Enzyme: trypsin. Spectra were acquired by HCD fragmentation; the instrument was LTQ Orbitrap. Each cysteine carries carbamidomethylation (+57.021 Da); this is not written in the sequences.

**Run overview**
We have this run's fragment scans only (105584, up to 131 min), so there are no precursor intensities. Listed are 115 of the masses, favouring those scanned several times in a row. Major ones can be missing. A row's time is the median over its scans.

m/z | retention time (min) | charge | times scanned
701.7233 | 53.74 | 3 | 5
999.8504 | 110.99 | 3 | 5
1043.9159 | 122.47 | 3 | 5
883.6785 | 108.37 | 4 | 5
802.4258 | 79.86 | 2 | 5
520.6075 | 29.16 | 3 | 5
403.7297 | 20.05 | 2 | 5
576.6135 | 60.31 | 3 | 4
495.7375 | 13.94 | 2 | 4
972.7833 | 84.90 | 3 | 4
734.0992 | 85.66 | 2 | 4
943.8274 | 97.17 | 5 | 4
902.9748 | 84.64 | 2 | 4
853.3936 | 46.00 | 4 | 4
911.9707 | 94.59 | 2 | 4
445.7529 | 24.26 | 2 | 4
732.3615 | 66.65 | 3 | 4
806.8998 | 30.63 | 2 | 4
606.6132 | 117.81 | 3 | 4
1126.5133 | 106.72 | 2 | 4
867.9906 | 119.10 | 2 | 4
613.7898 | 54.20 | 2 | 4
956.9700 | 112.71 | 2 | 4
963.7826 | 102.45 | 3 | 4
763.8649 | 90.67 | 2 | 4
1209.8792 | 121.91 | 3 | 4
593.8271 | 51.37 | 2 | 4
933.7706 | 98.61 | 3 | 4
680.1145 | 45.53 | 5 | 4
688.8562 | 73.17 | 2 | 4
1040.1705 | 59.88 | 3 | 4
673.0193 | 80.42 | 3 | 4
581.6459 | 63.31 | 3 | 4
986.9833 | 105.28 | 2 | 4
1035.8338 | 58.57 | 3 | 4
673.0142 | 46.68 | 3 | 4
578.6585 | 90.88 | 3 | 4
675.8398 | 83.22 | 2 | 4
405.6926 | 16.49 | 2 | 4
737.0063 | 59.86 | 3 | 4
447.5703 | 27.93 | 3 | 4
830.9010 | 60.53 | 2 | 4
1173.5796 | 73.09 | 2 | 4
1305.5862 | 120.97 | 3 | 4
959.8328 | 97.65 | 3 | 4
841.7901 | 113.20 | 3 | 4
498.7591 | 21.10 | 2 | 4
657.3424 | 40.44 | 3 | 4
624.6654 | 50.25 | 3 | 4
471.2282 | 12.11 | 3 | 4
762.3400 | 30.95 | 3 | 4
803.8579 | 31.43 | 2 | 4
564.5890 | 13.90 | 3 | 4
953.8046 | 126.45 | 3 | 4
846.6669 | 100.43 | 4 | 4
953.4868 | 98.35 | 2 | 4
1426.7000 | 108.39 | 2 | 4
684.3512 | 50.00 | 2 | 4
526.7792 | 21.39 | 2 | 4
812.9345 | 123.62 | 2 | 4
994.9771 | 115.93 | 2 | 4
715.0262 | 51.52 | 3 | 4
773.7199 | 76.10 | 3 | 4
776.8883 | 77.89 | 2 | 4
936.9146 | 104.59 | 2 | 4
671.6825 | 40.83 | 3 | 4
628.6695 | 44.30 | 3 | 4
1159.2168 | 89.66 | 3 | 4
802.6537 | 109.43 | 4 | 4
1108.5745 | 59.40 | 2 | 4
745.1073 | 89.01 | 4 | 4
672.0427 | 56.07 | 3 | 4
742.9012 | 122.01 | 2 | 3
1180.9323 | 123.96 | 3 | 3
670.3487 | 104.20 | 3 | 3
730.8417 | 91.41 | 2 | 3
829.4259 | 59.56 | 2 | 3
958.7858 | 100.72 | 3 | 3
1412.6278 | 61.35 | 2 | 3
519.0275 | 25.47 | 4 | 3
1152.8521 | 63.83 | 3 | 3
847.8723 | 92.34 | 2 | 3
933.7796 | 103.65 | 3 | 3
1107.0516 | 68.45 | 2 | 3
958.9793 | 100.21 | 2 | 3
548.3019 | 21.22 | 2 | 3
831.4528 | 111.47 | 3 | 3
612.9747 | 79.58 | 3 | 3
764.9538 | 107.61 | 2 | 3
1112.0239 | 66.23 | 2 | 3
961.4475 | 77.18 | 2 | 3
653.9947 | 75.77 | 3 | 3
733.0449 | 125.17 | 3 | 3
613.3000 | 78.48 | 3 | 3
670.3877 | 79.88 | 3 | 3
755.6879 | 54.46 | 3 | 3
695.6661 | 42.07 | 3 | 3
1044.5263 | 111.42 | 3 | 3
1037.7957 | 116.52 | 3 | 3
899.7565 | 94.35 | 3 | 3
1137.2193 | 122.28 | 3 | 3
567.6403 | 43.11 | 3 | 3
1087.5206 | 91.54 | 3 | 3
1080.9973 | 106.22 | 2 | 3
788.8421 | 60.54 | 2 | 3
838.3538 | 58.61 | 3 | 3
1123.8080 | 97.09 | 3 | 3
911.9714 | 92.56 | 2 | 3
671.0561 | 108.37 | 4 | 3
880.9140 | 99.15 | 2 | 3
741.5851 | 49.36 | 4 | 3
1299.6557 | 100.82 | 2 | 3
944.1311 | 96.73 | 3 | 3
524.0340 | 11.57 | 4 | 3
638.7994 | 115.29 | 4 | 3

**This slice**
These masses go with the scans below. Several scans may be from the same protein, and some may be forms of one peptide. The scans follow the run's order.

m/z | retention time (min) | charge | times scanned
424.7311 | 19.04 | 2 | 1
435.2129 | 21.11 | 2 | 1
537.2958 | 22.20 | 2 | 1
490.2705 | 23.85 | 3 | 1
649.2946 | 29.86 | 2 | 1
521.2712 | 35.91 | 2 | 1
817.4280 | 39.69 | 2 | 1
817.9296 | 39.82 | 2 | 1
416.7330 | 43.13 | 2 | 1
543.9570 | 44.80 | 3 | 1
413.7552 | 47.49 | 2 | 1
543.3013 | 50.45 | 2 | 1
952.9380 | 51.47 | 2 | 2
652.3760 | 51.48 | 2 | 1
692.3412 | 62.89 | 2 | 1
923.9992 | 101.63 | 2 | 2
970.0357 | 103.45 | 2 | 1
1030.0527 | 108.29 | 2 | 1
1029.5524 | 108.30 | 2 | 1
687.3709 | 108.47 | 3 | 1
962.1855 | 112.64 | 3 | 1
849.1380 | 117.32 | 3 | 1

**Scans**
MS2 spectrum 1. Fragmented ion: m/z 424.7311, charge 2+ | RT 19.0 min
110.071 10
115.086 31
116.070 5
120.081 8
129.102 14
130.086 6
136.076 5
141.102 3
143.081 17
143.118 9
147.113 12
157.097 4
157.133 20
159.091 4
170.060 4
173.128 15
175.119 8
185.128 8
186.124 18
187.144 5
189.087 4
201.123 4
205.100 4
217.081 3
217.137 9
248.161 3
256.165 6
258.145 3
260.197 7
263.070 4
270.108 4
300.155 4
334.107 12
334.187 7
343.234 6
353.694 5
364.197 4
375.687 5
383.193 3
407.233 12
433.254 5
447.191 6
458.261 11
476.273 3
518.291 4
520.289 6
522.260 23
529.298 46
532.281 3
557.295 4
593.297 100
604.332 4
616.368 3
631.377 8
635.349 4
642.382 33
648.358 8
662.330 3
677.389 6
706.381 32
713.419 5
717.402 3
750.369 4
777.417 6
What it could be:
  AAIADM[Oxidation]LK	0.99
Peak identities:
ion	m/z
y5	593.297
y5-CH4SO	529.298
y6-CH4SO	642.382
y6	706.381
a2	115.086
y4	522.260
b2	143.081
y1-H2O	129.102
int(ADM[Oxidation])	334.107
y3	407.233
y1	147.113
y4-CH4SO	458.261
y2	260.197
y1-NH3	130.086
int(IADM[Oxidation])	447.191
b3	256.165
y7	777.417
y3-CH4SO	343.234
y6^2	353.694
y7-CH4SO	713.419
int(IAD)	300.155

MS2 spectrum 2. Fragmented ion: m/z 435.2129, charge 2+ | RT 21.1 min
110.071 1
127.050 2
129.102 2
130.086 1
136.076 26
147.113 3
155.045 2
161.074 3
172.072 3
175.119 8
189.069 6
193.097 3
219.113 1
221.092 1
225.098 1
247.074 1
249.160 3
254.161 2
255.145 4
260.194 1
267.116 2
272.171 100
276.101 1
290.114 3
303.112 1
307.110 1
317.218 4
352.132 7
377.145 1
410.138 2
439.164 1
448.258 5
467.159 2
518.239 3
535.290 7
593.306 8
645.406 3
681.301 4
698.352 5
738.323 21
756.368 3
What it could be:
  GNYSMGLK	0.99
Peak identities:
ion	m/z
imm. Y	136.076
y5	535.290
y6	698.352
y4	448.258
y3	317.218
y1	147.113
b2	172.072
y1-H2O	129.102
b2-NH3	155.045
y1-NH3	130.086
int(SMG)	276.101
y2	260.194
int(YSMG)	439.164
Apparently also in the isolation window: MGYMDPR, 2+, precursor 435.19. Ions: y1 175.119, b2 189.069, y2 272.171, b3 352.132, y4 518.239, y5 681.301, y6 738.323

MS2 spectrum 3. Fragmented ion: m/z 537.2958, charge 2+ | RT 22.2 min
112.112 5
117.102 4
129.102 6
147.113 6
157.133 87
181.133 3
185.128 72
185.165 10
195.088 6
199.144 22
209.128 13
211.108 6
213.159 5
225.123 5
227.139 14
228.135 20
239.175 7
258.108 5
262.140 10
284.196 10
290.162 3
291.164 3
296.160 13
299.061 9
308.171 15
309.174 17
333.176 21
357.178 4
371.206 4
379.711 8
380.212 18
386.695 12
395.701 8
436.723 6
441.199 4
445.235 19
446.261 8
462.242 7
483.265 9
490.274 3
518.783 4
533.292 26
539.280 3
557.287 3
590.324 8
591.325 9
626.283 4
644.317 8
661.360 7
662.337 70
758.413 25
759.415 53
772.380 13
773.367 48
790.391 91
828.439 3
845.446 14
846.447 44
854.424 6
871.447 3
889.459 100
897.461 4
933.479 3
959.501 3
What it could be:
  ALVQESIADK	0.99
Peak identities:
ion	m/z
y8	889.459
y7	790.391
a2	157.133
b2	185.128
y6	662.337
y7-NH3	773.367
y5	533.292
y3	333.176
int(VQ)	228.135
y8^2	445.235
y7-H2O	772.380
y7-H2O^2	386.695
y2	262.140
b3	284.196
int(LV-CO)	185.165
y7^2	395.701
y4	446.261
y8-NH3^2	436.723
y1-H2O	129.102
y1	147.113
int(LV)	213.159
int(QE)	258.108
int(VQE)	357.178
y8-H2O	871.447

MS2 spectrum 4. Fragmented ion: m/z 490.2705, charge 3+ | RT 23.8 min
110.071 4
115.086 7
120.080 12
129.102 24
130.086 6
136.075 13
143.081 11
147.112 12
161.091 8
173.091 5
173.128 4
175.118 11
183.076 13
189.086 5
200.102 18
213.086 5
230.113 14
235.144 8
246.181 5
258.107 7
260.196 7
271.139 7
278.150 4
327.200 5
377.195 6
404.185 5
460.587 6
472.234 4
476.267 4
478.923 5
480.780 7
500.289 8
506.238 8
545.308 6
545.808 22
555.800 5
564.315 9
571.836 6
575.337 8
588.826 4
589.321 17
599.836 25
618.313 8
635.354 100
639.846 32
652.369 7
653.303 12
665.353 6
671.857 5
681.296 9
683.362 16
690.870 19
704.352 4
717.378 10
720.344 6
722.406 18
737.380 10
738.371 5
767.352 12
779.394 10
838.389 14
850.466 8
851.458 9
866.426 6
What it could be:
  AQAAQLIEQANRR	0.90
Peak identities:
ion	m/z
y11^2	635.354
y10^2	599.836
y12-NH3^2	690.870
b2	200.102
b2-NH3	183.076
y1	175.118
y9^2	564.315
y8^2	500.289
b3	271.139
y9-NH3^2	555.800

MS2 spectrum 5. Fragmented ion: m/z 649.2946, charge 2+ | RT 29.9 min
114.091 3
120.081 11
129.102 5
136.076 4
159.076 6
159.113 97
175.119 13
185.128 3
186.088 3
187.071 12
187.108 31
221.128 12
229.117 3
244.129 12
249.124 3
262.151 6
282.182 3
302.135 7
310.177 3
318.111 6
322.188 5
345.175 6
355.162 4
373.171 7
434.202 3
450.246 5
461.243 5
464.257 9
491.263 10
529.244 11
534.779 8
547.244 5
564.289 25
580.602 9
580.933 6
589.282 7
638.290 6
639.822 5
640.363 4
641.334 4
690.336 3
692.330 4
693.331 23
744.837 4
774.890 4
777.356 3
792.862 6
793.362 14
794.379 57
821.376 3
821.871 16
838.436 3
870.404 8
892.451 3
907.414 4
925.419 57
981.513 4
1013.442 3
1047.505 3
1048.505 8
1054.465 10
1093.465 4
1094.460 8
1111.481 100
What it could be:
  SVGEMTENQFR	0.99
Peak identities:
ion	m/z
y9	1111.481
a2	159.113
y6	794.379
y7	925.419
b2	187.108
y4	564.289
y5	693.331
y1	175.119
b3	244.129
int(GE)	187.071
imm. F	120.081
y8	1054.465
y9-NH3	1094.460
b4	373.171
a4	345.175
int(GE-CO)	159.076
int(GEM)	318.111
y9-H2O^2	547.244
y3	450.246
y2	322.188
y9-H2O	1093.465
b4-H2O	355.162
y7-H2O	907.414
y6-NH3	777.356

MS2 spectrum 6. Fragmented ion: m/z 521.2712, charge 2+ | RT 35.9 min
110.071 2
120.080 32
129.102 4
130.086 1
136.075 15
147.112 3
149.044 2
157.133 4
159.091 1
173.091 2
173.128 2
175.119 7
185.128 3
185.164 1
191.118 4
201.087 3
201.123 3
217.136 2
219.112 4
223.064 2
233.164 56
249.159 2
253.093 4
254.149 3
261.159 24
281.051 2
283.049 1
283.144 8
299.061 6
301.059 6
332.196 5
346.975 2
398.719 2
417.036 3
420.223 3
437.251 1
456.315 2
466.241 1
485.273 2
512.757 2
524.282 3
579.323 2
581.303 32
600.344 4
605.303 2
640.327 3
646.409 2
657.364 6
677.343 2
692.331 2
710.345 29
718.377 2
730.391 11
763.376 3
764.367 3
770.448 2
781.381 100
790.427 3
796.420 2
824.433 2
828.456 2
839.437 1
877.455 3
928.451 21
What it could be:
  LFAEGSYVR	0.99
Peak identities:
ion	m/z
y7	781.381
a2	233.164
imm. F	120.080
y5	581.303
y6	710.345
b2	261.159
y8	928.451
imm. Y	136.075
y1	175.119
b3	332.196
int(FA-CO)	191.118
int(FA)	219.112
int(AE)	201.087
y4	524.282
y7-H2O	763.376
y3-NH3	420.223
y6-H2O	692.331
int(AE-CO)	173.091
p-NH3^2	512.757
y3	437.251

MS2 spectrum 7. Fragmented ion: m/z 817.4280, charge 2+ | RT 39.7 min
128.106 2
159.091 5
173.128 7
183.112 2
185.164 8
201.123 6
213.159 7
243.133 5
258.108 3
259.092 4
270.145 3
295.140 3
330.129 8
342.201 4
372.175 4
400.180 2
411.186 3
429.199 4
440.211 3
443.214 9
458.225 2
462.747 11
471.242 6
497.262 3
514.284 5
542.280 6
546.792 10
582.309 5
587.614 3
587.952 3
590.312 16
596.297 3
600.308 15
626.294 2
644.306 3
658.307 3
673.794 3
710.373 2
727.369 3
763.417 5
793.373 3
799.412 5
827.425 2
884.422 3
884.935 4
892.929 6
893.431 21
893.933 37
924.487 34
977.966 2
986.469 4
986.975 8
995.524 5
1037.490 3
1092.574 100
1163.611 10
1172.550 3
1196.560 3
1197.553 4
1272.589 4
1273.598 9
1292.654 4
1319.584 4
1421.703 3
What it could be:
  VLEEAPAPNLPEQAR	0.99
Peak identities:
ion	m/z
y10	1092.574
y8	924.487
y5	600.308
y8^2	462.747
y11	1163.611
y10^2	546.792
int(LEEA)	443.214
int(EEA)	330.129
a2	185.164
b2	213.159
b5	542.280
b4	471.242
a5	514.284
y11^2	582.309
int(LE)	243.133
y9	995.524
b3	342.201
int(LEE)	372.175
y12	1292.654
int(EE)	259.092
y13	1421.703
int(EQ)	258.108
b7	710.373

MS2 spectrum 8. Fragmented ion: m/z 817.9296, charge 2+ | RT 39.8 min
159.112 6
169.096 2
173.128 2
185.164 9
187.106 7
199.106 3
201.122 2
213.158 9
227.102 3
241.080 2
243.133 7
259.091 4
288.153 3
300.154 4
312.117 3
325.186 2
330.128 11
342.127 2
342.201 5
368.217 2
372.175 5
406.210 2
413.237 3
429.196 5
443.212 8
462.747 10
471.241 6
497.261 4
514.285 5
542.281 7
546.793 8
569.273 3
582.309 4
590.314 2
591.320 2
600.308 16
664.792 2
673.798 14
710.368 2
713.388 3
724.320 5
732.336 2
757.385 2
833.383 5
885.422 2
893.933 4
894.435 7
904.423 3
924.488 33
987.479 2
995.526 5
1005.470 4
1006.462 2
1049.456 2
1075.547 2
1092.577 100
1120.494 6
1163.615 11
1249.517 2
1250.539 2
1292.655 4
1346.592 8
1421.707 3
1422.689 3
What it could be:
  VLEEAPAPNLPEQAR picked at isotope +1	0.99
Peak identities:
ion	m/z
y10	1092.577
y8	924.488
y5	600.308
int(EEA)	330.128
y11	1163.615
y8^2	462.747
b2	213.158
a2	185.164
y10^2	546.793
int(LEEA)	443.212
b5	542.281
int(LE)	243.133
b4	471.241
a5	514.285
y9	995.526
b3	342.201
int(LEE)	372.175
y11^2	582.309
int(EE)	259.091
y12	1292.655
y13	1421.707
int(EEA-H2O)	312.117
int(PE-CO)	199.106
y6	713.388
int(PE)	227.102
int(AP)	169.096
b7	710.368
int(PNL)	325.186
int(EE-H2O)	241.080
y10-NH3	1075.547

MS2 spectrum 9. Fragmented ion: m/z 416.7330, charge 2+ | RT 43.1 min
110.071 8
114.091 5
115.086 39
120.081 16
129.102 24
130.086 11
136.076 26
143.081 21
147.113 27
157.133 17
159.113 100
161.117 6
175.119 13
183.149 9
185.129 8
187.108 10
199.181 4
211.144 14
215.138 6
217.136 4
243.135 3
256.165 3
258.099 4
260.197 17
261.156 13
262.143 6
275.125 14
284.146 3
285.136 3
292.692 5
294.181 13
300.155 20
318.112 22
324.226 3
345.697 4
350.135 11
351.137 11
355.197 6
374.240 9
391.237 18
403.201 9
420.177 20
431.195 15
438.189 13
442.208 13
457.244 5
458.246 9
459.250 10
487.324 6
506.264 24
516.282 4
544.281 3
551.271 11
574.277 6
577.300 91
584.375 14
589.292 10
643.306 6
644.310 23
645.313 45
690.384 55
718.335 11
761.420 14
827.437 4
Relative to scan 1, this peptide measures about 16.00 Da lighter. The peaks in common include that scan's b2, b3, y1 and y2. Moved by the same mass, divided by the ion's charge: that scan's y3 to 391.237, y4 to 506.264, y5 to 577.300, y6 to 690.384, y6^2 to 345.697.
What it could be:
  AAIADMLK	0.99
Peak identities:
ion	m/z
y5	577.300
y6	690.384
a2	115.086
y1	147.113
y4	506.264
y1-H2O	129.102
int(ADM)	318.112
b2	143.081
int(IAD)	300.155
y3	391.237
y2	260.197
int(IADM)	431.195
y7	761.420
y1-NH3	130.086
y6^2	345.697
b3	256.165

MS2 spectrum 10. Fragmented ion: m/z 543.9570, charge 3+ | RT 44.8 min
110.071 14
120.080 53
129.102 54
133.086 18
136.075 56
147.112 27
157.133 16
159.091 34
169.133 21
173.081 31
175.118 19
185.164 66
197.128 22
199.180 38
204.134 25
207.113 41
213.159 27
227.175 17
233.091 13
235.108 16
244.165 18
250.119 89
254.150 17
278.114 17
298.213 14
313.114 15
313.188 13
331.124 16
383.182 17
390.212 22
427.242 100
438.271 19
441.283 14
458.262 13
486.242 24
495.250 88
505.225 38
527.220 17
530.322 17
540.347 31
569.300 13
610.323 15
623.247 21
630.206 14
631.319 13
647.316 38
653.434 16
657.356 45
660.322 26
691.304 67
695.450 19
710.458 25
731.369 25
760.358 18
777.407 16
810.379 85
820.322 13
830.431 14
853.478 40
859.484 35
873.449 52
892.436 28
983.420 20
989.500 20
What it could be:
  KNVVVLGTQWGDEGK	0.90
Peak identities:
ion	m/z
y6	691.304
y1-H2O	129.102
y5	505.225
imm. W	159.091
b5	540.347
y1	147.112
y2	204.134
b7	710.458
b6	653.434
b4	441.283

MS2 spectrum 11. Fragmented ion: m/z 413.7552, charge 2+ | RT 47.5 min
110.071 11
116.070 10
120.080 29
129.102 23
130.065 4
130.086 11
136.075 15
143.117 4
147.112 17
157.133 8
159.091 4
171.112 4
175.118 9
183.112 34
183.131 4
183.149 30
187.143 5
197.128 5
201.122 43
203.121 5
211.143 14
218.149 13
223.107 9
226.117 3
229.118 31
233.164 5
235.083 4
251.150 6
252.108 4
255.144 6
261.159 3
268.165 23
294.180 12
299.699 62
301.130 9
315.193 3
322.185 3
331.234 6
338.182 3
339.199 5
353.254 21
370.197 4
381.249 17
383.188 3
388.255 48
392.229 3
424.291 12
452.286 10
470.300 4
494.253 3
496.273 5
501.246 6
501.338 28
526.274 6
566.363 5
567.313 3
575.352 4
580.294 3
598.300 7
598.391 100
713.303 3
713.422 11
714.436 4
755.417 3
What it could be:
  LDPLGLAK	0.99
Peak identities:
ion	m/z
y6	598.391
y6^2	299.699
y4	388.255
a2	201.122
b2	229.118
int(PL-CO)	183.149
y5	501.338
y1-H2O	129.102
int(PLG)	268.165
y1	147.112
int(PLGL)	381.249
int(PL)	211.143
y2	218.149
y7	713.422
y1-NH3	130.086
int(PLGLA)	452.286
y3	331.234
b5	496.273
int(LG-CO)	143.117
int(LG)	171.112
int(DPLG)	383.188

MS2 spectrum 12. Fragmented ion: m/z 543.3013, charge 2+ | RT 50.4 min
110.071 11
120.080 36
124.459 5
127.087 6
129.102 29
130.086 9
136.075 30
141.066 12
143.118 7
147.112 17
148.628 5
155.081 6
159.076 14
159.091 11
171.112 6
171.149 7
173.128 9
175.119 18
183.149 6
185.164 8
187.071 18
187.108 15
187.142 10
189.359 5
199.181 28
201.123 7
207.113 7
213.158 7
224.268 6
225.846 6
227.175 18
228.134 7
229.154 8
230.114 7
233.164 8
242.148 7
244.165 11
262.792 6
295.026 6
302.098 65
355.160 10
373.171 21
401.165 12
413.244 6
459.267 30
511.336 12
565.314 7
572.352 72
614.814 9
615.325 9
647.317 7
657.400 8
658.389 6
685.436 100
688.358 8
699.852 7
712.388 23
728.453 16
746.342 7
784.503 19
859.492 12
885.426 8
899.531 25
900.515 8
What it could be:
  ADDVLLNAVR	0.99
Peak identities:
ion	m/z
y6	685.436
y5	572.352
b3	302.098
y4	459.267
y8	899.531
a4	373.171
y7	784.503
y1	175.119
b2	187.071
a2	159.076
b4	401.165

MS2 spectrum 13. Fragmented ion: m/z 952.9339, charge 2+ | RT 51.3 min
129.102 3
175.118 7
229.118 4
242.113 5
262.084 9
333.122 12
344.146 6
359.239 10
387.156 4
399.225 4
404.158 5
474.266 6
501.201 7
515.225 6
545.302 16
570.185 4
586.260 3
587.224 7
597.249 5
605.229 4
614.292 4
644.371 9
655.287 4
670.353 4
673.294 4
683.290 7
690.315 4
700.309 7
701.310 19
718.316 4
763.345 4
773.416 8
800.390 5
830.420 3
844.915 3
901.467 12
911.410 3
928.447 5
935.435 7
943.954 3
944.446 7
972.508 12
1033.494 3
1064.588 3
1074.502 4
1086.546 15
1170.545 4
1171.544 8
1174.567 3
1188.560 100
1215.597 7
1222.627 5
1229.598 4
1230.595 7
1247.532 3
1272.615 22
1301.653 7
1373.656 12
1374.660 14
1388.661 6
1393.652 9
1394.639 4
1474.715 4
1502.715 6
What it could be:
  LDESTSGENAQEVADAIR	0.90
Peak identities:
ion	m/z
y12	1272.615
y5	545.302
y10	1086.546
y9	972.508
y8	901.467
y3	359.239
y6	644.371
y7	773.416
y11	1215.597
y1	175.118
y4	474.266
b2	229.118

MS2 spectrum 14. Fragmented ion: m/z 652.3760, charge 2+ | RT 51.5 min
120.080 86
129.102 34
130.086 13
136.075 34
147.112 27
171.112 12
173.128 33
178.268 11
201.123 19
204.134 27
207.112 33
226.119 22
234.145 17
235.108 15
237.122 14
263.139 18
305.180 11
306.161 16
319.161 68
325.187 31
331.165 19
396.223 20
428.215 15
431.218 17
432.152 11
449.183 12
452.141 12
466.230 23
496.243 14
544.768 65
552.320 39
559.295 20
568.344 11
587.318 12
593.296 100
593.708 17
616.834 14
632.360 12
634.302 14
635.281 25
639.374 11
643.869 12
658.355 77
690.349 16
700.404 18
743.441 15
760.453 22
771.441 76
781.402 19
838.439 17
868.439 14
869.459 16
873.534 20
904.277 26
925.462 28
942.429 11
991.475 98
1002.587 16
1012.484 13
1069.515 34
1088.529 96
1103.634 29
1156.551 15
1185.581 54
What it could be:
  SLTEIKDVLASK	0.99
Peak identities:
ion	m/z
y10^2	552.320
y1-H2O	129.102
a2	173.128
y10	1103.634
y1	147.112
y7	760.453
y8	873.534
b2	201.123
b4	431.218
y2	234.145
y9	1002.587
b8-NH3	869.459
y7-NH3	743.441
y1-NH3	130.086
p-NH3^2	643.869
y6	632.360
y3	305.180
Apparently also in the isolation window: APQVYVLPPPEEEMTKK, 3+, precursor 652.68. Ions: b4 396.223, b6 658.355, b7 771.441, y8 991.475, y9 1088.529, y10 1185.581

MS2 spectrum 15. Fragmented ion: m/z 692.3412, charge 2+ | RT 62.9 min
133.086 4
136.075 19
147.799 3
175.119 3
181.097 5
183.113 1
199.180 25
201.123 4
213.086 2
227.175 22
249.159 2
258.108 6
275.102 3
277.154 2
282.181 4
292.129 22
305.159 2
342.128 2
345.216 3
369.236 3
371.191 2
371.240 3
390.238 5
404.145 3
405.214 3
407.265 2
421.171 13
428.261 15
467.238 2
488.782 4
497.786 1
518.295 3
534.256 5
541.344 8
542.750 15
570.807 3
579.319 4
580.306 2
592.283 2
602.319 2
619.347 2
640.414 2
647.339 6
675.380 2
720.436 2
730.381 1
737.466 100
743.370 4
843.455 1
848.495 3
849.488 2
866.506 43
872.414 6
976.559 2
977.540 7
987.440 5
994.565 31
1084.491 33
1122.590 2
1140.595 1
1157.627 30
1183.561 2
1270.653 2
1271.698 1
What it could be:
  LSVPDEYLYER	0.99
Peak identities:
ion	m/z
y8	1084.491
imm. Y	136.075
y8^2	542.750
y6	872.414
y7	987.440
b3-H2O	282.181
y5	743.370
b2	201.123
y1	175.119
y4	580.306
y9	1183.561
y9^2	592.283
b2-H2O	183.113

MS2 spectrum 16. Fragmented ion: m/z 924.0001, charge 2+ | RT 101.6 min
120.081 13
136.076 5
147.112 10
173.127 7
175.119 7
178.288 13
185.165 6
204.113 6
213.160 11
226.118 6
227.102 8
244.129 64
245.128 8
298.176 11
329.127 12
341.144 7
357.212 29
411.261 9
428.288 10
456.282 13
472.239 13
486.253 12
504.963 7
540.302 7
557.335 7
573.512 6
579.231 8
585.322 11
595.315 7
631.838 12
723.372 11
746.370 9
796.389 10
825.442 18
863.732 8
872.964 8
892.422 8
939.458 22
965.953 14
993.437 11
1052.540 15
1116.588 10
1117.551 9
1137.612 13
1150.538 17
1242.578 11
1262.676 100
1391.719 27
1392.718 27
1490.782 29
What it could be:
  SGVIVEPLLTDQWYVK	0.99
Peak identities:
ion	m/z
y10	1262.676
b3	244.129
y12	1490.782
b4	357.212
y11+i	1392.718
y11	1391.719
y7	939.458
y8	1052.540
b5	456.282
y10^2	631.838
int(VI)	213.160
y5	723.372
b6	585.322
y1	147.112
a5	428.288
int(EP)	227.102
int(PLLTD)	540.302
y4	595.315
int(VI-CO)	185.165
b3-H2O	226.118
imm. Y	136.076

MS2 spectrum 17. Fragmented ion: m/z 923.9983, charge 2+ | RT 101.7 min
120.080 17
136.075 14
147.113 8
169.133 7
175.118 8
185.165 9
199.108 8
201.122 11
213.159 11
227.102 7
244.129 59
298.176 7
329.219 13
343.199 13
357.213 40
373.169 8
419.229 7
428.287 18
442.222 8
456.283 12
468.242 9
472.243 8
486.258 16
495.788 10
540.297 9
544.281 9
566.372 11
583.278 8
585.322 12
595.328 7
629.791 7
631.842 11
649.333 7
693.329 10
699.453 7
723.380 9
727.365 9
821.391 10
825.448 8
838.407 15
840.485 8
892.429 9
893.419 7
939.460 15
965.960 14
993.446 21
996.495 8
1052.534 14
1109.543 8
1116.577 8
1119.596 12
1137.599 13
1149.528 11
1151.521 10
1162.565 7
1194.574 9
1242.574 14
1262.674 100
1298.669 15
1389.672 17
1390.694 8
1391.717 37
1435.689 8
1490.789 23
The same precursor as scan 16 and at about the same time. The peaks in common include scan 16's y4, y5, y7, y8, y10, y10^2, y11 and y12.
What it could be:
  SGVIVEPLLTDQWYVK	0.99
Peak identities:
ion	m/z
y10	1262.674
b3	244.129
b4	357.213
y11	1391.717
y12	1490.789
a5	428.287
y6	838.407
y7	939.460
y8	1052.534
imm. Y	136.075
a4	329.219
b5	456.283
b6	585.322
y10^2	631.842
int(VI)	213.159
y6-NH3	821.391
y5	723.380
int(VI-CO)	185.165
y1	147.113
int(EP-CO)	199.108
y4	595.328
int(EP)	227.102

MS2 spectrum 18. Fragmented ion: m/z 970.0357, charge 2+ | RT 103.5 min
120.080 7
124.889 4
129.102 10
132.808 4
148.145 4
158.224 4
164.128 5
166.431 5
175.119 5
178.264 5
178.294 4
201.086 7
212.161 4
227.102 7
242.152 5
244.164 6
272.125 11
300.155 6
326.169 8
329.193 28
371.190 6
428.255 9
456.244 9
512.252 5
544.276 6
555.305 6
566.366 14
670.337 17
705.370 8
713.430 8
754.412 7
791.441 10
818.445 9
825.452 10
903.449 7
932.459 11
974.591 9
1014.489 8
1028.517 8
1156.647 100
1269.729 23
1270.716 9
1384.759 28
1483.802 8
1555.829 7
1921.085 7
What it could be:
  AIAEAVDIPQILYNVPGR	0.99
Peak identities:
ion	m/z
y10	1156.647
y12	1384.759
y3	329.193
y11	1269.729
b7	670.337
int(AEA)	272.125
b5	456.244
y7	818.445
y4	428.255
y6	705.370
int(DIP)	326.169
y13	1483.802
int(AE)	201.086
int(EAV)	300.155
b6	555.305
int(AEAV)	371.190
y1	175.119

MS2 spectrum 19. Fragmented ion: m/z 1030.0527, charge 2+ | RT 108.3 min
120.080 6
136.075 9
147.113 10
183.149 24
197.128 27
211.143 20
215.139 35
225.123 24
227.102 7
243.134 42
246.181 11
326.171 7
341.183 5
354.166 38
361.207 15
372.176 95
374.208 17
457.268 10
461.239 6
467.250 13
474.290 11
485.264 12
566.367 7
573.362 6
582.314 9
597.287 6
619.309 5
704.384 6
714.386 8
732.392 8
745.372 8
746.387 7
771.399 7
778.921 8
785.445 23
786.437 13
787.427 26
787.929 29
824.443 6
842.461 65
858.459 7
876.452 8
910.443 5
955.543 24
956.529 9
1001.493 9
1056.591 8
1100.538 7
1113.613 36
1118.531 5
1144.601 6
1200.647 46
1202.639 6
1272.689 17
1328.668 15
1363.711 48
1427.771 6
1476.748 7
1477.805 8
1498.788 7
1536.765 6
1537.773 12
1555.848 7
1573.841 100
What it could be:
  EIELPIYSGTLGPDVIDVK picked at isotope +1	0.99
Peak identities:
ion	m/z
y15	1573.841
b3	372.176
y8	842.461
y13	1363.711
y12	1200.647
b2	243.134
b3-H2O	354.166
y11	1113.613
a2	215.139
y15^2+i	787.929
y15^2	787.427
y9	955.543
int(LP-CO)	183.149
b2-H2O	225.123
y7	785.445
int(LP)	211.143
int(PIY)	374.208
y3	361.207
b4-H2O	467.250
b4	485.264
y2	246.181
y4	474.290
y4-NH3	457.268
y1	147.113
imm. Y	136.075
b5	582.314
y10	1056.591
y15-NH3^2	778.921
b7	858.459
y15-H2O	1555.848
y8-H2O	824.443
y5	573.362
int(PIYS)	461.239
int(PIYSGT)	619.309

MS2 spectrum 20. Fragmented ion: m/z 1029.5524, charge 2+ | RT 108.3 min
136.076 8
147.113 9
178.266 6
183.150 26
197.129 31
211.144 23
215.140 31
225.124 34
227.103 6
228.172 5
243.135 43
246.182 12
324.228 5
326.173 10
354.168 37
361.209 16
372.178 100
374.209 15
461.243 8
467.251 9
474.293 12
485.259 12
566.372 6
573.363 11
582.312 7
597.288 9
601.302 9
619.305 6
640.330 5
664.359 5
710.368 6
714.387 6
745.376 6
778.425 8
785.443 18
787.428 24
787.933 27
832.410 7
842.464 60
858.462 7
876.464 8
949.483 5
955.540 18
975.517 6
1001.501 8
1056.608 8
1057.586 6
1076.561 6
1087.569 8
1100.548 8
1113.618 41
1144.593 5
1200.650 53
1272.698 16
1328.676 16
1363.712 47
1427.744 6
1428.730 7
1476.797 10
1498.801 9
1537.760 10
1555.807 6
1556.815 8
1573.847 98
What it could be:
  EIELPIYSGTLGPDVIDVK	0.99
Peak identities:
ion	m/z
b3	372.178
y15	1573.847
y8	842.464
y12	1200.650
y13	1363.712
b2	243.135
y11	1113.618
b3-H2O	354.168
b2-H2O	225.124
a2	215.140
y15^2+i	787.933
int(LP-CO)	183.150
y15^2	787.428
int(LP)	211.144
y7	785.443
y9	955.540
y3	361.209
int(PIY)	374.209
y4	474.293
y2	246.182
b4	485.259
y5	573.363
y14	1476.797
b4-H2O	467.251
y1	147.113
y15-H2O^2	778.425
imm. Y	136.076
y15-NH3	1556.815
int(PIYS)	461.243
b7	858.462
b5	582.312
int(LPI)	324.228
y2-H2O	228.172

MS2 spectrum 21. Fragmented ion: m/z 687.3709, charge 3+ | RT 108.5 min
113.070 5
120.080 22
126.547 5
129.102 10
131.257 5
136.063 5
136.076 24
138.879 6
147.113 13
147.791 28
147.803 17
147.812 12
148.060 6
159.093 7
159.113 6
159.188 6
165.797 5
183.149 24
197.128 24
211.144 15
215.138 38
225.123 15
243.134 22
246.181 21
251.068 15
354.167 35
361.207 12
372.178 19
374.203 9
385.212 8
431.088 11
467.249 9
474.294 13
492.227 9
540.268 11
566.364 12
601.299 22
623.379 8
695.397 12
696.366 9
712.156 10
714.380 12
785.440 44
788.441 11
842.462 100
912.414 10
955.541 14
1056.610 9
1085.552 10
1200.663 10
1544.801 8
What it could be:
  EIELPIYSGTLGPDVIDVK picked at isotope +2	0.99
Peak identities:
ion	m/z
y8	842.462
y7	785.440
a2	215.138
b3-H2O	354.167
int(LP-CO)	183.149
imm. Y	136.076
b2	243.134
y2	246.181
b3	372.178
int(LP)	211.144
b2-H2O	225.123
y9	955.541
y4	474.294
y1	147.113
y3	361.207
b6	695.397
int(PDVID)	540.268
b10-H2O	1085.552
y1-H2O	129.102
b4-H2O	467.249

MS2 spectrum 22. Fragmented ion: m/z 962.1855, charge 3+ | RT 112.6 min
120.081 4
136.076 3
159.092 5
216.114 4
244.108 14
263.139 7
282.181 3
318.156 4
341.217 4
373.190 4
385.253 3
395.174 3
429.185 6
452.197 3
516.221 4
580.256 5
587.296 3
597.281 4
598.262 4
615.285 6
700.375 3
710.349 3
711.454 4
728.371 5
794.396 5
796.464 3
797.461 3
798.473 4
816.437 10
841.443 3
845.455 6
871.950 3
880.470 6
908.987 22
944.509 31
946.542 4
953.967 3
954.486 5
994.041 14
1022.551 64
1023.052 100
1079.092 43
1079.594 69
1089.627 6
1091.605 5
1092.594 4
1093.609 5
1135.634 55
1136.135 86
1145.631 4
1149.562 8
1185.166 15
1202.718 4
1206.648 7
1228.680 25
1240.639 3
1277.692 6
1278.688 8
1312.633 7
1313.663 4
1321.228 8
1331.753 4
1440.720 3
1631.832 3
What it could be:
  GWGQSVIIGVAGAGQEISTRPFQLVTGR	0.90
Peak identities:
ion	m/z
y20^2+i	1023.052
y22^2+i	1136.135
y21^2+i	1079.594
y20^2	1022.551
y22^2	1135.634
y21^2	1079.092
y18^2	944.509
y24^2	1228.680
y17^2	908.987
y23^2	1185.166
b2	244.108
y19^2	994.041
y14^2	816.437
y26^2	1321.228
b6	615.285
y16^2	880.470
b4	429.185
b7	728.371
imm. W	159.092
b6-NH3	598.262
b6-H2O	597.281
a2	216.114
int(PFQ)	373.190
int(QLV)	341.217
imm. F	120.081
b5	516.221
a7	700.375
a6	587.296
b7-H2O	710.349
y16-NH3^2	871.950
b8	841.443

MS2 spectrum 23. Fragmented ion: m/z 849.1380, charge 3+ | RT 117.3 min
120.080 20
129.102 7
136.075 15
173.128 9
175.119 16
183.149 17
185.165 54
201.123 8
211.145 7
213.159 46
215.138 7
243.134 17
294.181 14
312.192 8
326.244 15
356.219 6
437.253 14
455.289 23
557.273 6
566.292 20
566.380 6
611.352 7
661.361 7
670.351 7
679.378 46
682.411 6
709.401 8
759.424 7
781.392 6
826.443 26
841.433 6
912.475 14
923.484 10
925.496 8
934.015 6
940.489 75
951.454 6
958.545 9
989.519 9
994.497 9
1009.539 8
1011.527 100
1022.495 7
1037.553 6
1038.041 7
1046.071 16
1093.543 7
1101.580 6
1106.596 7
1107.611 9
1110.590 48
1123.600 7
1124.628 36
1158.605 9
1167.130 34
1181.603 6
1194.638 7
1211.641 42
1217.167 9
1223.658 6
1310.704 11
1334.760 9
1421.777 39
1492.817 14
What it could be:
  IVLELN[Deamidated]PEKAPKTVANFLEYVR picked at isotope +1	0.45
  IVLELNPEKAPKTVANFLEYVR picked at isotope +2	0.45
The 1 Da shift has two readings: isotope or deamidation.
Peak identities, assuming the first:
ion	m/z
y8	1011.527
y7	940.489
a2	185.165
y9	1110.590
b2	213.159
y5	679.378
y10	1211.641
y6	826.443
b4	455.289
imm. F	120.080
y4	566.292
int(LE)	243.134
y1	175.119
b19-NH3^2	1046.071
b3	326.244
imm. Y	136.075
y3	437.253
y8-NH3	994.497
int(TV-CO)	173.128
b13-NH3^2	709.401
int(TV)	201.123
int(LE-CO)	215.138
y5-H2O	661.361
int(PKTVAN)	611.352
int(LEL)	356.219
y19-NH3^2	1101.580

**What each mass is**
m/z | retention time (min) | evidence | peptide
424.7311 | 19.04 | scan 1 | AAIADM[Oxidation]LK
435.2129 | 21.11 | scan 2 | GNYSMGLK
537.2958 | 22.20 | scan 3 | ALVQESIADK
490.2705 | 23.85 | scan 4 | AQAAQLIEQANRR
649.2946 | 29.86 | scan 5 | SVGEMTENQFR
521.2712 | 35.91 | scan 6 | LFAEGSYVR
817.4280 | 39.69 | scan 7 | VLEEAPAPNLPEQAR
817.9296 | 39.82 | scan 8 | VLEEAPAPNLPEQAR picked at isotope +1
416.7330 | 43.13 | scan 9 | AAIADMLK
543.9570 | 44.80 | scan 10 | KNVVVLGTQWGDEGK
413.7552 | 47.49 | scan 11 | LDPLGLAK
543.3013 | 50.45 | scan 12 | ADDVLLNAVR
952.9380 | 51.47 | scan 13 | LDESTSGENAQEVADAIR
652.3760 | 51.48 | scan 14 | SLTEIKDVLASK
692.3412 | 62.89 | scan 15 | LSVPDEYLYER
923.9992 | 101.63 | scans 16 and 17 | SGVIVEPLLTDQWYVK
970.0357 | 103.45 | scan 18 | AIAEAVDIPQILYNVPGR
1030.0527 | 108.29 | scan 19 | EIELPIYSGTLGPDVIDVK picked at isotope +1
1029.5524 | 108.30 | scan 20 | EIELPIYSGTLGPDVIDVK
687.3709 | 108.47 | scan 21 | EIELPIYSGTLGPDVIDVK picked at isotope +2
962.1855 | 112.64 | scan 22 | GWGQSVIIGVAGAGQEISTRPFQLVTGR
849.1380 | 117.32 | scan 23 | IVLELN[Deamidated]PEKAPKTVANFLEYVR picked at isotope +1 (uncertain)